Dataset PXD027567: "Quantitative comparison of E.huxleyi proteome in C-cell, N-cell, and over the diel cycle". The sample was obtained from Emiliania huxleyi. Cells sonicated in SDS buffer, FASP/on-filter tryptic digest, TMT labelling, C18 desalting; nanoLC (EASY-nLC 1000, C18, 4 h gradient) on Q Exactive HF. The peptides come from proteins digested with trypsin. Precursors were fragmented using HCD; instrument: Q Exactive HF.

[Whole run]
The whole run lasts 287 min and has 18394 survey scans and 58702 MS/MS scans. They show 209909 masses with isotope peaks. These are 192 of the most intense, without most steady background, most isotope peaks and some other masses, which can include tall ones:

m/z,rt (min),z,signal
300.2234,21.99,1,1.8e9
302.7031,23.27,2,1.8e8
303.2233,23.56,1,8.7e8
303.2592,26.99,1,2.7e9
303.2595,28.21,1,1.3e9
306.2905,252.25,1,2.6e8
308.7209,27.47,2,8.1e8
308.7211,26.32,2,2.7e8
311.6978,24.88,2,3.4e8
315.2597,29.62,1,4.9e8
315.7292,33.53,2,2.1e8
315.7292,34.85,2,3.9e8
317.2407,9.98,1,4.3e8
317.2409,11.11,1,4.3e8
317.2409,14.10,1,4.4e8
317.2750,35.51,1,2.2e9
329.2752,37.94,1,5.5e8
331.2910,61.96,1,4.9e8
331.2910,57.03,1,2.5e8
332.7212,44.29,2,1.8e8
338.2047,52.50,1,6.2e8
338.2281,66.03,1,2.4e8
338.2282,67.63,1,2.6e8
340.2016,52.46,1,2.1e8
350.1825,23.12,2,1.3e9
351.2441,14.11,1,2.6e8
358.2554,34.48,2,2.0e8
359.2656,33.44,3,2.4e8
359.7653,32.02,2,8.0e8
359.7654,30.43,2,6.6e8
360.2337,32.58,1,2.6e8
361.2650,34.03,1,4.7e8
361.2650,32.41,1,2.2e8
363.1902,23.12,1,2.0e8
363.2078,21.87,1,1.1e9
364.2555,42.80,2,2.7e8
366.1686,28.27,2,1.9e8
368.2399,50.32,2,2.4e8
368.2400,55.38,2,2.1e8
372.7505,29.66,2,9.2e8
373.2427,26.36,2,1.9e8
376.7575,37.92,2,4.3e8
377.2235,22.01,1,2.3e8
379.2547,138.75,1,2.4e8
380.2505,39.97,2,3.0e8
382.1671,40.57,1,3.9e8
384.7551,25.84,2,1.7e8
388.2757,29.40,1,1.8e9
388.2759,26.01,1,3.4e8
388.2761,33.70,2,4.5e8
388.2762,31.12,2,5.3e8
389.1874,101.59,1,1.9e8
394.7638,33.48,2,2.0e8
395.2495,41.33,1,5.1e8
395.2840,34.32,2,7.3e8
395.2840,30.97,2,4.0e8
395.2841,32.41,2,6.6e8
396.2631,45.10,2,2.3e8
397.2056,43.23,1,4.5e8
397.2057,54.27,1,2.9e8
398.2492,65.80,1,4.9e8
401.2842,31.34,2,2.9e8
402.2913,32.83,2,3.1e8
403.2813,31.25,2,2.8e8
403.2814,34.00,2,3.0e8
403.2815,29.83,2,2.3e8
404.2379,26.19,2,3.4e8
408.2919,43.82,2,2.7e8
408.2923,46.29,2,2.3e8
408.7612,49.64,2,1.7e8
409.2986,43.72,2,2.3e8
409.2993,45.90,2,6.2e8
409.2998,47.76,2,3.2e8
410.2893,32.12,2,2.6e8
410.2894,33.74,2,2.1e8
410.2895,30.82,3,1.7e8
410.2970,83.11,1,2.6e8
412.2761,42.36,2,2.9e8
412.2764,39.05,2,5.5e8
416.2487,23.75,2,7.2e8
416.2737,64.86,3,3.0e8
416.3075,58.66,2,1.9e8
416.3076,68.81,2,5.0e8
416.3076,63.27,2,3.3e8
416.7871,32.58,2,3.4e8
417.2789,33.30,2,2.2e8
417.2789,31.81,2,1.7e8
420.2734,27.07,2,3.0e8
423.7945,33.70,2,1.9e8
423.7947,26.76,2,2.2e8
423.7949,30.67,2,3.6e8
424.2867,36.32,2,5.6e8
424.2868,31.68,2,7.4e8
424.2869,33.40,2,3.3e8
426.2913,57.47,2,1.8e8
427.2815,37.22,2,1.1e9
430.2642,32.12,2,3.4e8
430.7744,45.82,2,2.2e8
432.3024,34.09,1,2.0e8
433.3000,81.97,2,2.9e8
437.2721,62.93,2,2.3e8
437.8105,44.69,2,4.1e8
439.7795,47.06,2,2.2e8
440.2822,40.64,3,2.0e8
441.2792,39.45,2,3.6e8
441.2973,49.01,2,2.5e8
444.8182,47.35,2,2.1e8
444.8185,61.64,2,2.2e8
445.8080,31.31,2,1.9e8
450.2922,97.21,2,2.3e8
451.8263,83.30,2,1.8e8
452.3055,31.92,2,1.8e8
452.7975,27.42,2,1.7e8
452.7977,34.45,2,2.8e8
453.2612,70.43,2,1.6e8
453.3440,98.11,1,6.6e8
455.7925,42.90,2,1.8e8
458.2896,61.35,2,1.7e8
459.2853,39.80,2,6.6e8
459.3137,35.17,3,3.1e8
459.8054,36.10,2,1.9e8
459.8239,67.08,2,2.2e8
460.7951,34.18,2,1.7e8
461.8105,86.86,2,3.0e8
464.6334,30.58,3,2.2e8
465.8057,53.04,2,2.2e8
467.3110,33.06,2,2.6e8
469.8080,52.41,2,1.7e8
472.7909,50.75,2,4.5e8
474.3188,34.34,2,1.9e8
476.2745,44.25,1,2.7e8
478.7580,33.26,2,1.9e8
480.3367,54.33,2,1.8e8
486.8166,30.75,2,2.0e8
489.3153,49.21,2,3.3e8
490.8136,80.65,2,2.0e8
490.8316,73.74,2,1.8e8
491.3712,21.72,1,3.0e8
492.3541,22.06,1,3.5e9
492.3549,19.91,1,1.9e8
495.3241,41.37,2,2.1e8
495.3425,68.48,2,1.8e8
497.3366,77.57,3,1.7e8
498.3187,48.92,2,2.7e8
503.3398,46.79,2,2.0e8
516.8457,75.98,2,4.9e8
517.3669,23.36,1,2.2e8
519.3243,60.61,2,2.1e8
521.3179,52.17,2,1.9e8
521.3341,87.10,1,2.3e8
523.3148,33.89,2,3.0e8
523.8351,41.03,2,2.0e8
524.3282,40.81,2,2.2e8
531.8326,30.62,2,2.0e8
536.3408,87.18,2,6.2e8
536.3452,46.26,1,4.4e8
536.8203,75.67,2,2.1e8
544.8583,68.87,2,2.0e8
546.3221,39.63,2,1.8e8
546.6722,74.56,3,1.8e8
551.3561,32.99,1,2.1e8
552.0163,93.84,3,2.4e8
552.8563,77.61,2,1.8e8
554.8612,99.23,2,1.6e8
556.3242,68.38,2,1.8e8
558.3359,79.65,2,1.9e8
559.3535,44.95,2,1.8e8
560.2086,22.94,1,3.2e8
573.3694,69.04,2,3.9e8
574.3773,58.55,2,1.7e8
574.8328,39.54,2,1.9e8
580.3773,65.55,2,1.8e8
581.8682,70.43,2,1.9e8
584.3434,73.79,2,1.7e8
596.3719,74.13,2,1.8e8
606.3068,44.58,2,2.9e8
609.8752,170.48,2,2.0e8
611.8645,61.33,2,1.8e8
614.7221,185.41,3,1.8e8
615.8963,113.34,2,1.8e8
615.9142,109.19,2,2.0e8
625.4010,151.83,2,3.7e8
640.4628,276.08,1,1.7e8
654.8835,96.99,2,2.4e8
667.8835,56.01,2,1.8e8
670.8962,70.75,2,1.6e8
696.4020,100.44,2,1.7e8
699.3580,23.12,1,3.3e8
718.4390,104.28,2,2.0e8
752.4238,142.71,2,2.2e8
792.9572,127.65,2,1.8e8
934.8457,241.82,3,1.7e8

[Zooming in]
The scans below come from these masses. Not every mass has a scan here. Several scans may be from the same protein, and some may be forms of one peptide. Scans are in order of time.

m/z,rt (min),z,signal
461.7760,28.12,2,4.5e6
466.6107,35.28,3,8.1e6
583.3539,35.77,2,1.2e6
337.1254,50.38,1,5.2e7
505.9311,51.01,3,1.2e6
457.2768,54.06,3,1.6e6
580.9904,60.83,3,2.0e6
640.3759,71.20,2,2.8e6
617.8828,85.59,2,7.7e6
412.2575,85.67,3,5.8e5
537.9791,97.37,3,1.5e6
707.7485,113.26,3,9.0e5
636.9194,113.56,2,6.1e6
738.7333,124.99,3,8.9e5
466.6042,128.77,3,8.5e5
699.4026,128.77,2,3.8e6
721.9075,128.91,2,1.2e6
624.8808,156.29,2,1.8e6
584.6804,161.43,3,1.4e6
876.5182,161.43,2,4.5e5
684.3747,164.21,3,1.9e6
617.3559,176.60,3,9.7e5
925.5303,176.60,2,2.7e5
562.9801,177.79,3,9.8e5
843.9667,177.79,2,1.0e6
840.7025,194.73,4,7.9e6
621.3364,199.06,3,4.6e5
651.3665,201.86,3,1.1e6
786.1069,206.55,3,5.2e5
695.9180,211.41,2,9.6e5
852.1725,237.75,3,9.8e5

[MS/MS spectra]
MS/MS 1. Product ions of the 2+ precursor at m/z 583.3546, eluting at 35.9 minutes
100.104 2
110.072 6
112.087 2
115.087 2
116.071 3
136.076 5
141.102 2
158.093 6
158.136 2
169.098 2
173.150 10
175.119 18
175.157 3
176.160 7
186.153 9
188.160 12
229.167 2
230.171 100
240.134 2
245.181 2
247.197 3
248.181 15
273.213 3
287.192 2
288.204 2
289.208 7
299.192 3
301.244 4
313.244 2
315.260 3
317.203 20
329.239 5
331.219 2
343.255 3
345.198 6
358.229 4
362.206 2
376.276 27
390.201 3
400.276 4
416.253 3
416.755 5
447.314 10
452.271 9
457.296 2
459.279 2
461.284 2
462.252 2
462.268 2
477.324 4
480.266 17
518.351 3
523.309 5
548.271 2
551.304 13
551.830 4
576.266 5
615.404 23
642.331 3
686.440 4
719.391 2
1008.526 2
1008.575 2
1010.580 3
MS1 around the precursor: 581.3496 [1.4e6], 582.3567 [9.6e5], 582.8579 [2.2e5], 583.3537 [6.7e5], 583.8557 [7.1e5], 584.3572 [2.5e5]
Ions assigned:
376.276 → y(1)
447.314 → y(2)
518.351 → y(3)
615.404 → y(4)
686.440 → y(5)
317.203 → b(1)
480.266 → b(2)
551.304 → b(3)
719.391 → b(5)
462.252 → b(2)-H2O
289.208 → a(1)
452.271 → a(2)
523.309 → a(3)
240.134 → internal APA
136.076 → imm(Y)
230.171 → cleaved tag
Rank 1: [TMT6plex]-SYAPAAK[TMT6plex] - 0.99
Source protein: oligopeptidase A (EHUX00137_LOCUS34418, A0A7S3T9D3)

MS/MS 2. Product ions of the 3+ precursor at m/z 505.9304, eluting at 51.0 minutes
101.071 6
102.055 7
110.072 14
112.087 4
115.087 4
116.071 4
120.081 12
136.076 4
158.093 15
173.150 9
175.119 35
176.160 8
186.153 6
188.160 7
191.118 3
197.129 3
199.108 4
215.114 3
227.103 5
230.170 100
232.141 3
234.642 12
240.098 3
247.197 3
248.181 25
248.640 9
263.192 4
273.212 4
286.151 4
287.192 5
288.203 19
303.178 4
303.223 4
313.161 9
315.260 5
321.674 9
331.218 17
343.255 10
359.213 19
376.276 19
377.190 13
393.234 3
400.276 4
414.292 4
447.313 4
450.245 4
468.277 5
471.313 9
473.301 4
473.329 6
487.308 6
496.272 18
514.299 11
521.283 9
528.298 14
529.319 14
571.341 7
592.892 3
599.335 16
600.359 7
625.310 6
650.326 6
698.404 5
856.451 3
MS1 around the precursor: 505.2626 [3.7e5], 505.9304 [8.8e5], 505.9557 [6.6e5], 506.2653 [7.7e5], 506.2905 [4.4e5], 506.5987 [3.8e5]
Ions assigned:
175.119 → y(1)
232.141 → y(2)
303.178 → y(3)
450.245 → y(4)
521.283 → y(5)
650.326 → y(6)
359.213 → b(1)
496.272 → b(2)
248.640 → b(2)++
625.310 → b(3)
313.161 → b(3)++
377.190 → b(4)++
158.093 → y(1)-NH3
215.114 → y(2)-NH3
286.151 → y(3)-NH3
331.218 → a(1)
468.277 → a(2)
101.071 → imm(Q)
102.055 → imm(E)
110.072 → imm(H)
112.087 → imm(R-NH3)
120.081 → imm(F)
230.170 → cleaved tag
Rank 1: [TMT6plex]-EHEQLEAFAGR - 0.99
Source protein: oligopeptidase A (EHUX00137_LOCUS34418, A0A7S3T9D3)

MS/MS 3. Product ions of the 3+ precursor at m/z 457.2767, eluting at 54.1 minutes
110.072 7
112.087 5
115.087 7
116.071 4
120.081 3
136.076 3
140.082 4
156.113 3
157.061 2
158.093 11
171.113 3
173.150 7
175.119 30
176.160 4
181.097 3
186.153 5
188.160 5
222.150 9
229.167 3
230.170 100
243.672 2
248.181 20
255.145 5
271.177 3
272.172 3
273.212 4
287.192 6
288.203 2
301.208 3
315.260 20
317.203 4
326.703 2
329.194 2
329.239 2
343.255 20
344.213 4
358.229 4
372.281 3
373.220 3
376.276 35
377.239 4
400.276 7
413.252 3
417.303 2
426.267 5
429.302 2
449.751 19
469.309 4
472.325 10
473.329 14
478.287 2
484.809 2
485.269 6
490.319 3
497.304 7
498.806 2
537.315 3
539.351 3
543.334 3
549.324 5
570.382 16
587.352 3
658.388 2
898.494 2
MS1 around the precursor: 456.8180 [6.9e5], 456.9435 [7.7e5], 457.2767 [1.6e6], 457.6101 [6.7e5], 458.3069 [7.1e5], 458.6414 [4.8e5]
Ions assigned:
175.119 → y(1)
288.203 → y(2)
472.325 → y(4)
587.352 → y(5)
658.388 → y(6)
287.192 → b(1)
222.150 → b(2)++
898.494 → b(7)
449.751 → b(7)++
485.269 → b(8)++
158.093 → y(1)-NH3
271.177 → y(2)-NH3
426.267 → b(2)-NH3
497.304 → b(3)-NH3
112.087 → imm(R-NH3)
230.170 → cleaved tag
Rank 1: [TMT6plex]-GRAPTADALLR - 0.99
Source protein: oligopeptidase A (EHUX00137_LOCUS34418, A0A7S3T9D3)

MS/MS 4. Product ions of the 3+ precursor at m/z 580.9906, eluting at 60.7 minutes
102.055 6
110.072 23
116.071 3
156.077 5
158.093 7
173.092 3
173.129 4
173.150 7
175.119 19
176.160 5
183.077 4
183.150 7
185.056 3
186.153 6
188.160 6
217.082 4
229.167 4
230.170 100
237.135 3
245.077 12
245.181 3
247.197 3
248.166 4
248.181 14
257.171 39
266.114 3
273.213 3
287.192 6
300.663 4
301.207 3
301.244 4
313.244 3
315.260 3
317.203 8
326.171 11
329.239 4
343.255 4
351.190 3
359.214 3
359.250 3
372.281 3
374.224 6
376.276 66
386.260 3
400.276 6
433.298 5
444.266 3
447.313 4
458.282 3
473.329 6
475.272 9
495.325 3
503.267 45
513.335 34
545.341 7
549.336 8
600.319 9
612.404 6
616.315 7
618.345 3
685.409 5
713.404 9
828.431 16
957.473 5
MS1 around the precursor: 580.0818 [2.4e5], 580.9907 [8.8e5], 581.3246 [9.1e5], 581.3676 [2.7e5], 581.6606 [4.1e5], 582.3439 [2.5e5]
Ions assigned:
376.276 → y(1)
513.335 → y(2)
257.171 → y(2)++
612.404 → y(3)
317.203 → b(1)
374.224 → b(2)
503.267 → b(3)
600.319 → b(4)
713.404 → b(5)
828.431 → b(6)
957.473 → b(7)
359.250 → y(1)-NH3
495.325 → y(2)-H2O
475.272 → a(3)
685.409 → a(5)
173.092 → internal AT
217.082 → internal DE-CO
237.135 → internal VH
245.077 → internal DE
326.171 → internal PID
102.055 → imm(E)
110.072 → imm(H)
230.170 → cleaved tag
Rank 1: [TMT6plex]-SGEPIDEATVHK[TMT6plex] - 0.99
Source protein: oligopeptidase A (EHUX00137_LOCUS34418, A0A7S3T9D3)

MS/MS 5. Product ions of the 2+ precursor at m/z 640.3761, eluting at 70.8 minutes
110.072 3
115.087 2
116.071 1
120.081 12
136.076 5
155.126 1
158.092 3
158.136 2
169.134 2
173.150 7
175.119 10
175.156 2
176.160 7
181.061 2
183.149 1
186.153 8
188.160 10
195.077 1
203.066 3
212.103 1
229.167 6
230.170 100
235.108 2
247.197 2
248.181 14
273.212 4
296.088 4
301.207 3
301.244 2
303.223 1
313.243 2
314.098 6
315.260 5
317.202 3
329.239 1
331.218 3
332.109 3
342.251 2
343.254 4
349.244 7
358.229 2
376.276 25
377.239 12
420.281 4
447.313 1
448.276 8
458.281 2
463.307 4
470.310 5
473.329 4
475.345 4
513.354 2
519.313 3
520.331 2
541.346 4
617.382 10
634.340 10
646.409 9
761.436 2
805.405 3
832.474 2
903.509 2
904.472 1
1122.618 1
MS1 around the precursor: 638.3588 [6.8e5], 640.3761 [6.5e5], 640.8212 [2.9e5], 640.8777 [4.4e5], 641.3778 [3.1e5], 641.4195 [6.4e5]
Ions assigned:
376.276 → y(1)
475.345 → y(2)
646.409 → y(4)
761.436 → y(5)
832.474 → y(6)
903.509 → y(7)
377.239 → b(1)
448.276 → b(2)
519.313 → b(3)
634.340 → b(4)
805.405 → b(6)
904.472 → b(7)
349.244 → a(1)
420.281 → a(2)
120.081 → imm(F)
230.170 → cleaved tag
Rank 1: [TMT6plex]-FAADGNVK[TMT6plex] - 0.99
Source protein: Glutaredoxin domain-containing protein (EHUX00137_LOCUS10427, A0A7S3W6S5)

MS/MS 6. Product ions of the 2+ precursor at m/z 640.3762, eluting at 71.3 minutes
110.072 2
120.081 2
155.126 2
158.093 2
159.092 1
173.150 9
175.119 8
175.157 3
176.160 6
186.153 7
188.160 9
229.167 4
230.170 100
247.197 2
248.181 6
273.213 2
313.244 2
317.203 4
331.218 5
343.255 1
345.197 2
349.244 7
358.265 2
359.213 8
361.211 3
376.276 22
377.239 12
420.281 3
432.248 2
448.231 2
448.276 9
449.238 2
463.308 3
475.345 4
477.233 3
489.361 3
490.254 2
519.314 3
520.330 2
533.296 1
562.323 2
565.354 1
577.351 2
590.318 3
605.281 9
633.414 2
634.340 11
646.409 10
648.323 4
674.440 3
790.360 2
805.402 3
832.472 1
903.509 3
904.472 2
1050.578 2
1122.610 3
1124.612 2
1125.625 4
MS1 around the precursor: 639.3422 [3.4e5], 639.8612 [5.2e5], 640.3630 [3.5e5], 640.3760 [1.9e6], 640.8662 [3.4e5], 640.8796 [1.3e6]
Same precursor as scan 5. Shared peaks include that scan's b(4), b(6), b(7), y(1), y(2), y(4), y(6) and y(7).
Ions assigned:
376.276 → y(1)
475.345 → y(2)
646.409 → y(4)
832.472 → y(6)
903.509 → y(7)
377.239 → b(1)
448.276 → b(2)
519.314 → b(3)
634.340 → b(4)
805.402 → b(6)
904.472 → b(7)
358.265 → y(1)-H2O
349.244 → a(1)
420.281 → a(2)
120.081 → imm(F)
230.170 → cleaved tag
Rank 1: [TMT6plex]-FAADGNVK[TMT6plex] - 0.99
Source protein: Glutaredoxin domain-containing protein (EHUX00137_LOCUS10427, A0A7S3W6S5)

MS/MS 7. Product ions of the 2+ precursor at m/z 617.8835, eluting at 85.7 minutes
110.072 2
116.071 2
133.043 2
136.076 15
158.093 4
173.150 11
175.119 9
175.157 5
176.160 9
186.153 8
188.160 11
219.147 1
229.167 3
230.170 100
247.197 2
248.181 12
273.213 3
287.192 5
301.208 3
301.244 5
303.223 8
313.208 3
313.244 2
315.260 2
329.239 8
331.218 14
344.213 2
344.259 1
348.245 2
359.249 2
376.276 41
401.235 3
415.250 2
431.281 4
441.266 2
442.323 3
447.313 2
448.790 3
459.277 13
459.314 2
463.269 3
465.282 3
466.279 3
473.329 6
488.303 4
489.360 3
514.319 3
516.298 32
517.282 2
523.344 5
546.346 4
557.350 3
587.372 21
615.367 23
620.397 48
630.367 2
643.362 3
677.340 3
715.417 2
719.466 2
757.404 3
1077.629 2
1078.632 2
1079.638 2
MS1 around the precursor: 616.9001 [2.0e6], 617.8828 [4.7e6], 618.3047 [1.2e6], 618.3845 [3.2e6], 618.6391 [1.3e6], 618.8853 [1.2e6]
Ions assigned:
376.276 → y(1)
523.344 → y(2)
620.397 → y(3)
719.466 → y(4)
331.218 → b(1)
459.277 → b(2)
516.298 → b(3)
615.367 → b(4)
359.249 → y(1)-NH3
441.266 → b(2)-H2O
303.223 → a(1)
431.281 → a(2)
488.303 → a(3)
587.372 → a(4)
230.170 → cleaved tag
Rank 1: [TMT6plex]-TQGVPFK[TMT6plex] - 0.99
Source protein: Glutaredoxin domain-containing protein (EHUX00137_LOCUS10427, A0A7S3W6S5)

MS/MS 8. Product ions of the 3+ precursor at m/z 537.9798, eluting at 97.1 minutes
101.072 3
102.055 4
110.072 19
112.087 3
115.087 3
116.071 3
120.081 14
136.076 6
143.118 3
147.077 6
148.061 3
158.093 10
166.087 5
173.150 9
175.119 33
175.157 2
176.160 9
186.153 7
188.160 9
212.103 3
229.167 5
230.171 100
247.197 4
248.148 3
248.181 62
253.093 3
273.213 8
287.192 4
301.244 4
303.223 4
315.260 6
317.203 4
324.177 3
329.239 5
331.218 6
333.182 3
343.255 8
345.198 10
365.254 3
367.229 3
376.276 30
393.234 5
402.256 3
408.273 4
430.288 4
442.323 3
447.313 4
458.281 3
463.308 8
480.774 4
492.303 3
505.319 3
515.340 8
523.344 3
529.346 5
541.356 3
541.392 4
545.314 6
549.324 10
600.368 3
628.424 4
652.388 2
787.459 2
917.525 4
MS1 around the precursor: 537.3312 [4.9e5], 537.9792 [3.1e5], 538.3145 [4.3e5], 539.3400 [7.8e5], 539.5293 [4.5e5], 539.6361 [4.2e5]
Ions assigned: -
Rank 1: unknown

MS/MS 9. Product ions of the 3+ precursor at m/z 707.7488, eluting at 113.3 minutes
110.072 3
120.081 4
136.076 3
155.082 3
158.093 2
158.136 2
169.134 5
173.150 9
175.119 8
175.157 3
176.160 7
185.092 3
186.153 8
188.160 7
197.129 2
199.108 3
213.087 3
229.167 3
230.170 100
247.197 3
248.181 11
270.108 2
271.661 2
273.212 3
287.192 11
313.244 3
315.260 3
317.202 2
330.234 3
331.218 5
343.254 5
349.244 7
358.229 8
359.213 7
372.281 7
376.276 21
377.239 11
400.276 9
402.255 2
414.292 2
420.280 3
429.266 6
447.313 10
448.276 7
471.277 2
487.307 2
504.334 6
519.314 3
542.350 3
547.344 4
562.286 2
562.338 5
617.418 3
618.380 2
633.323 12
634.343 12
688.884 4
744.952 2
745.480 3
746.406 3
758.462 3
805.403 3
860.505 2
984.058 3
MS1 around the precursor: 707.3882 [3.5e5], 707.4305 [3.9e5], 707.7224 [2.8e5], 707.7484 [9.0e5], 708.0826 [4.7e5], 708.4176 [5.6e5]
Against scan 6, the neutral mass is about 841.49 Da heavier. Shared peaks include scan 6's b(1), b(2), b(3), b(4), b(6) and y(1).
Ions assigned:
376.276 → y(1)
504.334 → y(2)
617.418 → y(3)
745.480 → y(4)
860.505 → y(5)
377.239 → b(1)
448.276 → b(2)
519.314 → b(3)
634.343 → b(4)
805.403 → b(6)
688.884 → b(9)++
487.307 → y(2)-NH3
349.244 → a(1)
420.280 → a(2)
120.081 → imm(F)
230.170 → cleaved tag
Rank 1: [TMT6plex]-FAADGNVK[TMT6plex]DQIQK[TMT6plex] - 0.99
Source protein: Glutaredoxin domain-containing protein (EHUX00137_LOCUS10427, A0A7S3W6S5)

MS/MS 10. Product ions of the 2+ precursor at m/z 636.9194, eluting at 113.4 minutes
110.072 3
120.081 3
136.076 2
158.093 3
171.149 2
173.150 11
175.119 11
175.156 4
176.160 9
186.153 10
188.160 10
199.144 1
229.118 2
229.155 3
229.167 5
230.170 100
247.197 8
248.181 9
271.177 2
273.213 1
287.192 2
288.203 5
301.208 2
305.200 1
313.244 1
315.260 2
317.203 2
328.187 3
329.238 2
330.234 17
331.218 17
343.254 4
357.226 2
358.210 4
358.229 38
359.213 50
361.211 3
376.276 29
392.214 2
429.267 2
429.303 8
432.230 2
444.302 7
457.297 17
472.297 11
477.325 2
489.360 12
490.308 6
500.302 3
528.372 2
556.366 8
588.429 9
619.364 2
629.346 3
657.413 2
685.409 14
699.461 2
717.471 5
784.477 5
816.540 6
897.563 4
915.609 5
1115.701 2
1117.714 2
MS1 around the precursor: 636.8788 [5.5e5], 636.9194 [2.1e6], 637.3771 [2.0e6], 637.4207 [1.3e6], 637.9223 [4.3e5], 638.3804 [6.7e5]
Ions assigned:
376.276 → y(1)
489.360 → y(2)
588.429 → y(3)
717.471 → y(4)
816.540 → y(5)
915.609 → y(6)
358.229 → b(1)
457.297 → b(2)
556.366 → b(3)
685.409 → b(4)
784.477 → b(5)
897.563 → b(6)
699.461 → y(4)-H2O
330.234 → a(1)
429.303 → a(2)
528.372 → a(3)
657.413 → a(4)
328.187 → internal VVE
230.170 → cleaved tag
Rank 1: [TMT6plex]-QVVEVLK[TMT6plex] - 0.99
Source protein: Glutaredoxin domain-containing protein (EHUX00137_LOCUS10427, A0A7S3W6S5)

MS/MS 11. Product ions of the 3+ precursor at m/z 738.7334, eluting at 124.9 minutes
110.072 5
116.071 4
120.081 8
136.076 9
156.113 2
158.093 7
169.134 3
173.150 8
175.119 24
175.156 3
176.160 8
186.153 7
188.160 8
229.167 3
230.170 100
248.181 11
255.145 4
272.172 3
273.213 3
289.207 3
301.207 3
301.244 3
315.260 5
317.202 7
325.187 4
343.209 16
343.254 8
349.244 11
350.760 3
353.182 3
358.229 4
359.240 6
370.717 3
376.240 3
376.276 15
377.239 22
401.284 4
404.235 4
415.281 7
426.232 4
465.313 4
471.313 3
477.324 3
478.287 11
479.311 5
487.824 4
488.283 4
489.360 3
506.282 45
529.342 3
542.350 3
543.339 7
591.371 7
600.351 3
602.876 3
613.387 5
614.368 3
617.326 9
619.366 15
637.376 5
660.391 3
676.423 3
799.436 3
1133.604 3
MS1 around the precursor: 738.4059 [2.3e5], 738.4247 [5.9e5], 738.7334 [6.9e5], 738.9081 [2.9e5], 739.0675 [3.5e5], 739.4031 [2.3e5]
Ions assigned:
175.119 → y(1)
359.240 → y(3)
488.283 → y(4)
617.326 → y(5)
343.254 → b(1)
350.760 → b(2)++
415.281 → b(3)++
479.311 → b(4)++
543.339 → b(5)++
660.391 → b(7)++
799.436 → b(9)++
158.093 → y(1)-NH3
315.260 → a(1)
120.081 → imm(F)
136.076 → imm(Y)
230.170 → cleaved tag
Rank 1: [TMT6plex]-LK[TMT6plex]EQQFSYDEEALR - 0.99
Source protein: oligopeptidase A (EHUX00137_LOCUS34418, A0A7S3T9D3)

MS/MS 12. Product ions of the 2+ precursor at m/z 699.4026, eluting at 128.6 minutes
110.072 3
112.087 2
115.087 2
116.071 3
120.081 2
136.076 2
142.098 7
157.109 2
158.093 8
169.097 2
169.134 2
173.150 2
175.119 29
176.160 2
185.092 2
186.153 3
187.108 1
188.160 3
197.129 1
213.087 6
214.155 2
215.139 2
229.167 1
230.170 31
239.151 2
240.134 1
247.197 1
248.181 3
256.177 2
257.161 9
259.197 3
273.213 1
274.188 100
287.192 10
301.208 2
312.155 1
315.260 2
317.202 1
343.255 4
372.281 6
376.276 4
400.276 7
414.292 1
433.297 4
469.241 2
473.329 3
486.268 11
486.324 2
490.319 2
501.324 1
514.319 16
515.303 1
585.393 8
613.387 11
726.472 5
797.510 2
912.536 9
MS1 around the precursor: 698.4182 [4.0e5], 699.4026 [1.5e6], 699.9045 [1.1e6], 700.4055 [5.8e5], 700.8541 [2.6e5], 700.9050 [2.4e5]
Ions assigned:
175.119 → y(1)
274.188 → y(2)
486.268 → y(4)
287.192 → b(1)
400.276 → b(2)
514.319 → b(3)
613.387 → b(4)
726.472 → b(5)
797.510 → b(6)
912.536 → b(7)
157.109 → y(1)-H2O
158.093 → y(1)-NH3
256.177 → y(2)-H2O
257.161 → y(2)-NH3
469.241 → y(4)-NH3
259.197 → a(1)
372.281 → a(2)
486.324 → a(3)
585.393 → a(4)
185.092 → internal DP-CO
213.087 → internal DP
312.155 → internal PDV
112.087 → imm(R-NH3)
230.170 → cleaved tag
Rank 1: [TMT6plex]-GINVLADPDVR - 0.99
Source protein: Glutaredoxin domain-containing protein (EHUX00137_LOCUS10427, A0A7S3W6S5)

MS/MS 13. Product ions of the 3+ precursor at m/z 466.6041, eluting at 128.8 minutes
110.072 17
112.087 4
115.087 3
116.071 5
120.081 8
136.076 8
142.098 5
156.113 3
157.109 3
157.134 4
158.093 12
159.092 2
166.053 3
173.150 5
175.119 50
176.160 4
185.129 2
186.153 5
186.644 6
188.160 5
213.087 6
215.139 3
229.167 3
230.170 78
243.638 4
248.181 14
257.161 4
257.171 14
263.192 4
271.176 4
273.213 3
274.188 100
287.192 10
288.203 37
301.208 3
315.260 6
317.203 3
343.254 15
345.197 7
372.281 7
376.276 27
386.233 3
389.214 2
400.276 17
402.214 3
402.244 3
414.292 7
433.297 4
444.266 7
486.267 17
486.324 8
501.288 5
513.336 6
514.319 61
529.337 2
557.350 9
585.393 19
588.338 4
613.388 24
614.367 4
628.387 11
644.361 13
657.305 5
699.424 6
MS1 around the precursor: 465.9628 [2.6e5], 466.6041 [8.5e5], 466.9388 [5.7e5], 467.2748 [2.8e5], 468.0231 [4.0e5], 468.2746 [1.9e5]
The same neutral mass as scan 12, at another charge and at about the same time. Shared peaks include that scan's b(1), b(2), b(3), b(4), y(1), y(2) and y(4).
Ions assigned:
175.119 → y(1)
274.188 → y(2)
389.214 → y(3)
486.267 → y(4)
243.638 → y(4)++
287.192 → b(1)
400.276 → b(2)
514.319 → b(3)
613.388 → b(4)
157.109 → y(1)-H2O
158.093 → y(1)-NH3
257.161 → y(2)-NH3
372.281 → a(2)
486.324 → a(3)
585.393 → a(4)
157.134 → internal LA-CO
185.129 → internal LA
213.087 → internal DP
112.087 → imm(R-NH3)
230.170 → cleaved tag
Rank 1: [TMT6plex]-GINVLADPDVR - 0.99
Source protein: Glutaredoxin domain-containing protein (EHUX00137_LOCUS10427, A0A7S3W6S5)

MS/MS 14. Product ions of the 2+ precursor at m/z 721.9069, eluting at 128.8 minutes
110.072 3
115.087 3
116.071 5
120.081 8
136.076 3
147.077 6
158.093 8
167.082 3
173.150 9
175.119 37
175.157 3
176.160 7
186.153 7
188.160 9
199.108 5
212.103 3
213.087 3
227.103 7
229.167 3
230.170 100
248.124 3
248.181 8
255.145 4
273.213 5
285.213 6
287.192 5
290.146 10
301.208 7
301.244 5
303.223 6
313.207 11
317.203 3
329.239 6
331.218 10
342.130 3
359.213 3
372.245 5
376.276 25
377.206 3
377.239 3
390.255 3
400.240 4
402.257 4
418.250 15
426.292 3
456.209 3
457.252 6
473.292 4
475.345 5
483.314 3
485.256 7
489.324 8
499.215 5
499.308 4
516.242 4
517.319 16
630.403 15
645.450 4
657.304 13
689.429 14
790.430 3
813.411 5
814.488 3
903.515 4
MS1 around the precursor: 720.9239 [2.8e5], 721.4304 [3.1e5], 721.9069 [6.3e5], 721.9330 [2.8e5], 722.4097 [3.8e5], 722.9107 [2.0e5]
Ions assigned:
175.119 → y(1)
290.146 → y(2)
516.242 → y(4)
813.411 → y(7)
331.218 → b(1)
418.250 → b(2)
517.319 → b(3)
630.403 → b(4)
814.488 → b(6)
158.093 → y(1)-NH3
499.215 → y(4)-NH3
400.240 → b(2)-H2O
499.308 → b(3)-H2O
303.223 → a(1)
390.255 → a(2)
489.324 → a(3)
342.130 → internal PED
230.170 → cleaved tag
Rank 1: [TMT6plex]-TSVLPSLPEDR - 0.98
Source protein: oligopeptidase A (EHUX00137_LOCUS34418, A0A7S3T9D3)

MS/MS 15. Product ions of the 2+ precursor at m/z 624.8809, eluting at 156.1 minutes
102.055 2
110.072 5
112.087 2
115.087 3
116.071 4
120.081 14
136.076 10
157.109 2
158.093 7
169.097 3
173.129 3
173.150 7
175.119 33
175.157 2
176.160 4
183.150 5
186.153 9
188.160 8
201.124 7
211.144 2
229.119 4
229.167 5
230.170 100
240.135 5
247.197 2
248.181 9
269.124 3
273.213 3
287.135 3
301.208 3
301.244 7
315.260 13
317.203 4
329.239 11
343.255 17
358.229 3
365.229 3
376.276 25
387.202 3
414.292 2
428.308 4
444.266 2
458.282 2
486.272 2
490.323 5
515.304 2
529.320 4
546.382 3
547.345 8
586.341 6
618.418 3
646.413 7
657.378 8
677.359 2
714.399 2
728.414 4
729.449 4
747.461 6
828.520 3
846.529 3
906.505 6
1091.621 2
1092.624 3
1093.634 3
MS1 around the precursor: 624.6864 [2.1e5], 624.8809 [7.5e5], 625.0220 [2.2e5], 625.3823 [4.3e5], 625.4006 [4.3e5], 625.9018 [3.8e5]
Ions assigned:
175.119 → y(1)
906.505 → y(8)
343.255 → b(1)
490.323 → b(2)
547.345 → b(3)
646.413 → b(4)
747.461 → b(5)
846.529 → b(6)
157.109 → y(1)-H2O
158.093 → y(1)-NH3
287.135 → y(2)-NH3
729.449 → b(5)-H2O
828.520 → b(6)-H2O
315.260 → a(1)
618.418 → a(4)
102.055 → imm(E)
112.087 → imm(R-NH3)
120.081 → imm(F)
230.170 → cleaved tag
Rank 1: [TMT6plex]-LFGVTVVER - 0.99
Source protein: oligopeptidase A (EHUX00137_LOCUS34418, A0A7S3T9D3)

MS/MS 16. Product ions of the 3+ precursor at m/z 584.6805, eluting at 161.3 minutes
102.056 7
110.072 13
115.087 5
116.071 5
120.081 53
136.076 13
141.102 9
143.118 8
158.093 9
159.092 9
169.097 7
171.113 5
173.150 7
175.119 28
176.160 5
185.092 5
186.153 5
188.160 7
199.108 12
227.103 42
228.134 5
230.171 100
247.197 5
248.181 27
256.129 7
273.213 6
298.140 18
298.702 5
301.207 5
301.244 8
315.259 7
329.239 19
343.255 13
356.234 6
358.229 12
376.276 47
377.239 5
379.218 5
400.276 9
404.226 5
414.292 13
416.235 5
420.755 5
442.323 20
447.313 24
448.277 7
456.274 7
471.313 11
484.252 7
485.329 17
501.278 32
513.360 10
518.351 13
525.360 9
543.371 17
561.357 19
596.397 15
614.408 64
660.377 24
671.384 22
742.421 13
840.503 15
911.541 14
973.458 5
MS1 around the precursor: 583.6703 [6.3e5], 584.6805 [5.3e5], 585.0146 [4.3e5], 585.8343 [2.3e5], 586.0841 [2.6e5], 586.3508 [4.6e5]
Ions assigned:
175.119 → y(1)
404.226 → y(4)
501.278 → y(5)
671.384 → y(7)
742.421 → y(8)
329.239 → b(1)
442.323 → b(2)
543.371 → b(3)
614.408 → b(4)
840.503 → b(6)
911.541 → b(7)
158.093 → y(1)-NH3
484.252 → y(5)-NH3
525.360 → b(3)-H2O
596.397 → b(4)-H2O
301.244 → a(1)
228.134 → internal VAG
256.129 → internal PAS
298.140 → internal APE
102.056 → imm(E)
230.171 → cleaved tag
Rank 1: [TMT6plex]-VLTAPEAVAGLPASAR - 0.99
Source protein: oligopeptidase A (EHUX00137_LOCUS34418, A0A7S3T9D3)

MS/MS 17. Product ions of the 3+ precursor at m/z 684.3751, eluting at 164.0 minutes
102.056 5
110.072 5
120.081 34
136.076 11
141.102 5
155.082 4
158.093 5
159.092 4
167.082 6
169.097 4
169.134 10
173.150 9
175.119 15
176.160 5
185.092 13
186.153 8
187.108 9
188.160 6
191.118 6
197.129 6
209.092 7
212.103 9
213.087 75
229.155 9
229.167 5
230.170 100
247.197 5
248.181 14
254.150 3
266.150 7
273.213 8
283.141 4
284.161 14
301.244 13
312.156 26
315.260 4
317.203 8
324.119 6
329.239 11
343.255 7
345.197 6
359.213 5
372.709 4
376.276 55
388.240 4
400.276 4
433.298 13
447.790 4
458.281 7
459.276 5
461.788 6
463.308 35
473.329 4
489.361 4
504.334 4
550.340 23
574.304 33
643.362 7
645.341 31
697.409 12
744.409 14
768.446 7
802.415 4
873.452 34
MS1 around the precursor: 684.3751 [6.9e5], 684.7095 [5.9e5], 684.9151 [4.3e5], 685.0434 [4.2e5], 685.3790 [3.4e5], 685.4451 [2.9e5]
Ions assigned:
376.276 → y(1)
463.308 → y(2)
550.340 → y(3)
697.409 → y(4)
768.446 → y(5)
317.203 → b(1)
388.240 → b(2)
459.276 → b(3)
574.304 → b(4)
645.341 → b(5)
744.409 → b(6)
873.452 → b(7)
312.156 → internal PDV
102.056 → imm(E)
120.081 → imm(F)
230.170 → cleaved tag
Rank 1: [TMT6plex]-SAADAVEPDVVAFSSK[TMT6plex] - 0.99
Source protein: oligopeptidase A (EHUX00137_LOCUS34418, A0A7S3T9D3)

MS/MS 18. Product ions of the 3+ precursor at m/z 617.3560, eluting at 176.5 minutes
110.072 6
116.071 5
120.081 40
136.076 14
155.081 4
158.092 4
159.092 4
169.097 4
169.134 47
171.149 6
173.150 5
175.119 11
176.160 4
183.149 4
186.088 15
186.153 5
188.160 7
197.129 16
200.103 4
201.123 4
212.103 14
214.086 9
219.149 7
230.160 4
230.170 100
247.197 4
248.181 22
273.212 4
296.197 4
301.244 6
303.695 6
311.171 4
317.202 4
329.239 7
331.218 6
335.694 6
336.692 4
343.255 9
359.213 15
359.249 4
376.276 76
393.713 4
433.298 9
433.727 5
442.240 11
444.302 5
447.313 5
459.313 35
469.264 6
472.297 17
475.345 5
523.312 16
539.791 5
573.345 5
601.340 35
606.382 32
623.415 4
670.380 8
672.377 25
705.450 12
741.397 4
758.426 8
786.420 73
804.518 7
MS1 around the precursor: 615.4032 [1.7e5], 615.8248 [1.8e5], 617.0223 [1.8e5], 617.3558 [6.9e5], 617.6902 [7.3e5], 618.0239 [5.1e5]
Ions assigned:
376.276 → y(1)
523.312 → y(2)
670.380 → y(3)
335.694 → y(3)++
359.213 → b(1)
472.297 → b(2)
601.340 → b(3)
672.377 → b(4)
786.420 → b(5)
359.249 → y(1)-NH3
459.313 → y(2)-CH4SO
606.382 → y(3)-CH4SO
303.695 → y(3)-CH4SO++
705.450 → y(4)-CH4SO
804.518 → y(5)-CH4SO
331.218 → a(1)
444.302 → a(2)
573.345 → a(3)
758.426 → a(5)
296.197 → internal PVV
311.171 → internal NPV
120.081 → imm(F)
230.170 → cleaved tag
Rank 1: [TMT6plex]-EIEANPVVVFM[Oxidation]K[TMT6plex] - 0.99
Source protein: Glutaredoxin domain-containing protein (EHUX00137_LOCUS10427, A0A7S3W6S5)

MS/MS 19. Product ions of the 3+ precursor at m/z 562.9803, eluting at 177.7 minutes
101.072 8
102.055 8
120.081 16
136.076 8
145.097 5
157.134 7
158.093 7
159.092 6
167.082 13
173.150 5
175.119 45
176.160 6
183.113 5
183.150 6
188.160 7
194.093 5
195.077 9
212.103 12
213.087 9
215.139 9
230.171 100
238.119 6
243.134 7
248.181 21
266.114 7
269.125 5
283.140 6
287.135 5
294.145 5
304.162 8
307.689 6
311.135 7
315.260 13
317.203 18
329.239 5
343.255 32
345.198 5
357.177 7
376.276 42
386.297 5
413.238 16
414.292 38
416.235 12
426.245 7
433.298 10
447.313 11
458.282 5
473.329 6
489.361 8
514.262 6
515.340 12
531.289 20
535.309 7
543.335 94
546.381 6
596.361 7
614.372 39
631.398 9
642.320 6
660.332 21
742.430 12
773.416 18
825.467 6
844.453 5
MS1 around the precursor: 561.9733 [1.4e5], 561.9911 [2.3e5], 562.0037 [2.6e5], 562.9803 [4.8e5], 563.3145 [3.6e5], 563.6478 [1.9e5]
Ions assigned:
175.119 → y(1)
304.162 → y(2)
531.289 → y(4)
660.332 → y(5)
773.416 → y(6)
844.453 → y(7)
343.255 → b(1)
414.292 → b(2)
543.335 → b(3)
614.372 → b(4)
742.430 → b(5)
158.093 → y(1)-NH3
287.135 → y(2)-NH3
514.262 → y(4)-NH3
642.320 → y(5)-H2O
596.361 → b(4)-H2O
825.467 → b(6)-H2O
315.260 → a(1)
386.297 → a(2)
515.340 → a(3)
215.139 → internal LE-CO
243.134 → internal LE
357.177 → internal LEN
101.072 → imm(Q)
102.055 → imm(E)
230.171 → cleaved tag
Rank 1: [TMT6plex]-LAEAQTALENLER - 0.99
Source protein: oligopeptidase A (EHUX00137_LOCUS34418, A0A7S3T9D3)

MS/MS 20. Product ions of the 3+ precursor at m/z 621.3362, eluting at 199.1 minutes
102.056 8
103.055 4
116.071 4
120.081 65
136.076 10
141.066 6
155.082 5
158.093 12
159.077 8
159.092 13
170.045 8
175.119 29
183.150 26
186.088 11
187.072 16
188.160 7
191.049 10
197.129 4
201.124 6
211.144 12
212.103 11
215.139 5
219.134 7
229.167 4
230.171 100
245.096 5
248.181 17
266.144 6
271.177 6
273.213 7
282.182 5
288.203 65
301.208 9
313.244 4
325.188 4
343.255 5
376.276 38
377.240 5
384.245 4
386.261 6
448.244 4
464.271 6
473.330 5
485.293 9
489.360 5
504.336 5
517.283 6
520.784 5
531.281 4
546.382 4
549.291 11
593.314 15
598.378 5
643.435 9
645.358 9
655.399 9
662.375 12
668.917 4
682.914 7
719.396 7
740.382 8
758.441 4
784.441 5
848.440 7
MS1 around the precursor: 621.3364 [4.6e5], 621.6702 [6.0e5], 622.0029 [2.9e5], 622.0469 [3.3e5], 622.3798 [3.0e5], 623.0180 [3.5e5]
Ions assigned:
175.119 → y(1)
288.203 → y(2)
645.358 → y(5)
758.441 → y(6)
448.244 → b(2)
549.291 → b(3)
662.375 → b(4)
719.396 → b(5)
848.440 → b(6)
158.093 → y(1)-NH3
271.177 → y(2)-NH3
384.245 → b(2)-CH4SO
485.293 → b(3)-CH4SO
531.281 → b(3)-H2O
598.378 → b(4)-CH4SO
655.399 → b(5)-CH4SO
784.441 → b(6)-CH4SO
102.056 → imm(E)
230.171 → cleaved tag
Rank 1: [TMT6plex]-M[Oxidation]ATLGEANALLEDLR - 0.99
Source protein: oligopeptidase A (EHUX00137_LOCUS34418, A0A7S3T9D3)

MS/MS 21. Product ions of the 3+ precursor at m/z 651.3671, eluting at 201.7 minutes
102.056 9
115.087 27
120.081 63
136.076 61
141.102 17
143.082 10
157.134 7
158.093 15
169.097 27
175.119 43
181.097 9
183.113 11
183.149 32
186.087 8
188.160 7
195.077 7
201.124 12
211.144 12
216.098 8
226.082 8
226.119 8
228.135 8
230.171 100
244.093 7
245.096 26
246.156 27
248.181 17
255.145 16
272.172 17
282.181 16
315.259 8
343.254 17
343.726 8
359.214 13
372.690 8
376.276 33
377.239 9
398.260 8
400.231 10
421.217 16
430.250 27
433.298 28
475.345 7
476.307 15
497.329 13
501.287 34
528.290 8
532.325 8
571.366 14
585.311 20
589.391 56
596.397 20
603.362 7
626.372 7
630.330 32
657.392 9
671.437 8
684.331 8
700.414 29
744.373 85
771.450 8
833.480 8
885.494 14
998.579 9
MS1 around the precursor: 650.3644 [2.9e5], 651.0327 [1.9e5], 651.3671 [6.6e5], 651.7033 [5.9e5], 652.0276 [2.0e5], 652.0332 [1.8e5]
Ions assigned:
175.119 → y(1)
272.172 → y(2)
532.325 → y(4)
603.362 → y(5)
700.414 → y(6)
771.450 → y(7)
885.494 → y(8)
998.579 → y(9)
359.214 → b(1)
430.250 → b(2)
501.287 → b(3)
630.330 → b(4)
744.373 → b(5)
158.093 → y(1)-NH3
255.145 → y(2)-NH3
282.181 → internal PAL
102.056 → imm(E)
120.081 → imm(F)
230.171 → cleaved tag
Rank 1: [TMT6plex]-EAAENPLLNAPALFPR - 0.99
Source protein: oligopeptidase A (EHUX00137_LOCUS34418, A0A7S3T9D3)

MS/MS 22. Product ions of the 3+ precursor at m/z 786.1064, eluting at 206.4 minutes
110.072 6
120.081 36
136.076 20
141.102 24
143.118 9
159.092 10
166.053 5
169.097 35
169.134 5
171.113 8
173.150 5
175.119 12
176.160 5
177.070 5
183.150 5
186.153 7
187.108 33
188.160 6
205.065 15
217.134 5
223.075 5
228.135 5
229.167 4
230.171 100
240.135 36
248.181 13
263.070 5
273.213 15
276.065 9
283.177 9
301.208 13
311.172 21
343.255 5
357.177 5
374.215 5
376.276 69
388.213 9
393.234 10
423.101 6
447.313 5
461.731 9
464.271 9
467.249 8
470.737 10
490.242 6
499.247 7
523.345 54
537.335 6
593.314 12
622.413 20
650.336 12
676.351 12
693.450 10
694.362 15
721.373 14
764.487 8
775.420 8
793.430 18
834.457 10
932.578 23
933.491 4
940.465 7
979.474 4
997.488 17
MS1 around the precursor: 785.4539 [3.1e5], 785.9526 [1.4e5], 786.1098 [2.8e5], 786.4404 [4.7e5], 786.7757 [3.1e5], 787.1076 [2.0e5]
Ions assigned:
376.276 → y(1)
523.345 → y(2)
622.413 → y(3)
693.450 → y(4)
764.487 → y(5)
932.578 → y(7)
393.234 → b(1)
464.271 → b(2)
593.314 → b(3)
694.362 → b(4)
793.430 → b(5)
940.465 → b(6)
997.488 → b(7)
676.351 → b(4)-H2O
775.420 → b(5)-H2O
933.491 → b(7)-CH4SO
979.474 → b(7)-H2O
228.135 → internal GLG
240.135 → internal PAA
311.172 → internal PAAA
120.081 → imm(F)
136.076 → imm(Y)
230.171 → cleaved tag
Rank 1: [TMT6plex]-YAETVM[Oxidation]GLGGSLPAAAVFK[TMT6plex] - 0.99
Source protein: oligopeptidase A (EHUX00137_LOCUS34418, A0A7S3T9D3)

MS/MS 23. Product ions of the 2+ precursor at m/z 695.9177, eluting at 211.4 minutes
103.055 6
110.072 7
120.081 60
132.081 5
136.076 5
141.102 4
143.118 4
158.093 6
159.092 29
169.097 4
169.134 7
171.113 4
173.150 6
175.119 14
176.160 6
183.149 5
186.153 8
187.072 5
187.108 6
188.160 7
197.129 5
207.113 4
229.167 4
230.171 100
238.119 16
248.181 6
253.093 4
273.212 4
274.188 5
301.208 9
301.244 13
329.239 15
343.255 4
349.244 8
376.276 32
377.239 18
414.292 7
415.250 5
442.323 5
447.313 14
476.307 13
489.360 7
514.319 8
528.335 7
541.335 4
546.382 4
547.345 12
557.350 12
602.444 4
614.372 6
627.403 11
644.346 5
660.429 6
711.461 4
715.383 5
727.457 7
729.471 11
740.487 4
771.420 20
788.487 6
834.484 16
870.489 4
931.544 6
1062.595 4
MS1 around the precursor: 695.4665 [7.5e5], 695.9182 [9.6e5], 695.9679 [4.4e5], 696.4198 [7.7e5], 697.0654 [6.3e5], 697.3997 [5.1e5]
Ions assigned:
175.119 → y(1)
834.484 → y(8)
1062.595 → y(10)
329.239 → b(1)
442.323 → b(2)
557.350 → b(3)
614.372 → b(4)
727.457 → b(5)
931.544 → b(7)
158.093 → y(1)-NH3
301.244 → a(1)
120.081 → imm(F)
230.171 → cleaved tag
Rank 1: [TMT6plex]-VLDGLFGVVSR - 0.98
Source protein: oligopeptidase A (EHUX00137_LOCUS34418, A0A7S3T9D3)
Probable second peptide in the scan: [TMT6plex]-ANVLISGLNGLGAEVAK[TMT6plex] [z=3] - y(1) 376.276, b(2) 415.250, y(2) 447.313, b(3) 514.319, y(3) 546.382, b(4) 627.403, b(5) 740.487

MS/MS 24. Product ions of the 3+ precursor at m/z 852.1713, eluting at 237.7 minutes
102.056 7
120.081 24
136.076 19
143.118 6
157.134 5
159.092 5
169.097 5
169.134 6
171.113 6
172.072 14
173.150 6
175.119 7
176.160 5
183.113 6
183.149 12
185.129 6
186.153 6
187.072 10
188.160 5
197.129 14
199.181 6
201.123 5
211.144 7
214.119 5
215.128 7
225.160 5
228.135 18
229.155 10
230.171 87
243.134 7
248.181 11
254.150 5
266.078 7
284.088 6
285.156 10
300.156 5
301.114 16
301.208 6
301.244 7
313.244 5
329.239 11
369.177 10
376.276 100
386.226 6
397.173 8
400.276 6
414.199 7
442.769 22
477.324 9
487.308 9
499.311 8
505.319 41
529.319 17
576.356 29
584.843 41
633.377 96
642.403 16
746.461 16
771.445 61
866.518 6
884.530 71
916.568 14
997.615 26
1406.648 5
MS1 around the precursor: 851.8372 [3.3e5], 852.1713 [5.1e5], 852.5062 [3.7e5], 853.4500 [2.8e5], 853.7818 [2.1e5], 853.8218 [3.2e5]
Ions assigned:
376.276 → y(1)
505.319 → y(2)
576.356 → y(3)
633.377 → y(4)
746.461 → y(5)
916.568 → y(7)
329.239 → b(1)
400.276 → b(2)
529.319 → b(3)
642.403 → b(4)
771.445 → b(5)
884.530 → b(6)
997.615 → b(7)
487.308 → y(2)-H2O
499.311 → y(8)-H2O++
866.518 → b(6)-H2O
301.244 → a(1)
143.118 → internal GL-CO
157.134 → internal LA-CO
171.113 → internal GL
172.072 → internal NG
185.129 → internal LA
187.072 → internal GE
214.119 → internal GVG
228.135 → internal LN
243.134 → internal EL
285.156 → internal LNG
300.156 → internal GEL
301.114 → internal NGE
414.199 → internal LNGE
102.056 → imm(E)
230.171 → cleaved tag
Rank 1: [TMT6plex]-VAELEILNGELAGVGLLGAEK[TMT6plex] as its M+1 isotope - 0.99
Source protein: oligopeptidase A (EHUX00137_LOCUS34418, A0A7S3T9D3)

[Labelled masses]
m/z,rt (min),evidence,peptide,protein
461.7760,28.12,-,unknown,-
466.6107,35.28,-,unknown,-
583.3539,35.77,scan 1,[TMT6plex]-SYAPAAK[TMT6plex],oligopeptidase A (A0A7S3T9D3)
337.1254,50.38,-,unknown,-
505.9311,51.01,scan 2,[TMT6plex]-EHEQLEAFAGR,oligopeptidase A (A0A7S3T9D3)
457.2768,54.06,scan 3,[TMT6plex]-GRAPTADALLR,oligopeptidase A (A0A7S3T9D3)
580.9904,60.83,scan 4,[TMT6plex]-SGEPIDEATVHK[TMT6plex],oligopeptidase A (A0A7S3T9D3)
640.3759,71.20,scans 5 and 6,[TMT6plex]-FAADGNVK[TMT6plex],Glutaredoxin domain-containing protein (A0A7S3W6S5)
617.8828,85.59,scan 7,[TMT6plex]-TQGVPFK[TMT6plex],Glutaredoxin domain-containing protein (A0A7S3W6S5)
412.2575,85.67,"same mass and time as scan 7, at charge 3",[TMT6plex]-TQGVPFK[TMT6plex],Glutaredoxin domain-containing protein (A0A7S3W6S5)
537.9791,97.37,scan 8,unknown,-
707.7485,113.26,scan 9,[TMT6plex]-FAADGNVK[TMT6plex]DQIQK[TMT6plex],Glutaredoxin domain-containing protein (A0A7S3W6S5)
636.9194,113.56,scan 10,[TMT6plex]-QVVEVLK[TMT6plex],Glutaredoxin domain-containing protein (A0A7S3W6S5)
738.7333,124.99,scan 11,[TMT6plex]-LK[TMT6plex]EQQFSYDEEALR,oligopeptidase A (A0A7S3T9D3)
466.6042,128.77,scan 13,[TMT6plex]-GINVLADPDVR,Glutaredoxin domain-containing protein (A0A7S3W6S5)
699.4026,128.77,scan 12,[TMT6plex]-GINVLADPDVR,Glutaredoxin domain-containing protein (A0A7S3W6S5)
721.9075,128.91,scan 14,[TMT6plex]-TSVLPSLPEDR,oligopeptidase A (A0A7S3T9D3)
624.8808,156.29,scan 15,[TMT6plex]-LFGVTVVER,oligopeptidase A (A0A7S3T9D3)
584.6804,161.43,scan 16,[TMT6plex]-VLTAPEAVAGLPASAR,oligopeptidase A (A0A7S3T9D3)
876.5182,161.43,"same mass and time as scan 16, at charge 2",[TMT6plex]-VLTAPEAVAGLPASAR,oligopeptidase A (A0A7S3T9D3)
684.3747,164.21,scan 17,[TMT6plex]-SAADAVEPDVVAFSSK[TMT6plex],oligopeptidase A (A0A7S3T9D3)
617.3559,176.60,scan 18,[TMT6plex]-EIEANPVVVFM[Oxidation]K[TMT6plex],Glutaredoxin domain-containing protein (A0A7S3W6S5)
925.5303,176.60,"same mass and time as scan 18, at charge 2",[TMT6plex]-EIEANPVVVFM[Oxidation]K[TMT6plex],Glutaredoxin domain-containing protein (A0A7S3W6S5)
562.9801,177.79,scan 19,[TMT6plex]-LAEAQTALENLER,oligopeptidase A (A0A7S3T9D3)
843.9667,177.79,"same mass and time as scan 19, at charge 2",[TMT6plex]-LAEAQTALENLER,oligopeptidase A (A0A7S3T9D3)
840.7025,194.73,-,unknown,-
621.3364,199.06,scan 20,[TMT6plex]-M[Oxidation]ATLGEANALLEDLR,oligopeptidase A (A0A7S3T9D3)
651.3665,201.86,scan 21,[TMT6plex]-EAAENPLLNAPALFPR,oligopeptidase A (A0A7S3T9D3)
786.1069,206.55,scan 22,[TMT6plex]-YAETVM[Oxidation]GLGGSLPAAAVFK[TMT6plex],oligopeptidase A (A0A7S3T9D3)
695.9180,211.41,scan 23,[TMT6plex]-VLDGLFGVVSR,oligopeptidase A (A0A7S3T9D3)
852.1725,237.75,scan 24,[TMT6plex]-VAELEILNGELAGVGLLGAEK[TMT6plex] as its M+1 isotope,oligopeptidase A (A0A7S3T9D3)

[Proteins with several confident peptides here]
- Scans 1, 2, 3, 4, 11, 14, 15, 16, 17, 19, 20, 21, 22, 23 and 24: 15 peptides of oligopeptidase A (EHUX00137_LOCUS34418, A0A7S3T9D3). These scans cover residues 67-82, 99-111, 160-175, 206-226, 257-272, 373-387, 390-407, 421-434, 442-461, 616-627, 676-686, 738-756 and 760-770 of its 775 residues.
- Scans 5, 6, 7, 9, 10, 12, 13 and 18: 6 peptides of Glutaredoxin domain-containing protein (EHUX00137_LOCUS10427, A0A7S3W6S5). These scans cover residues 29-53 and 66-90 of its 138 residues.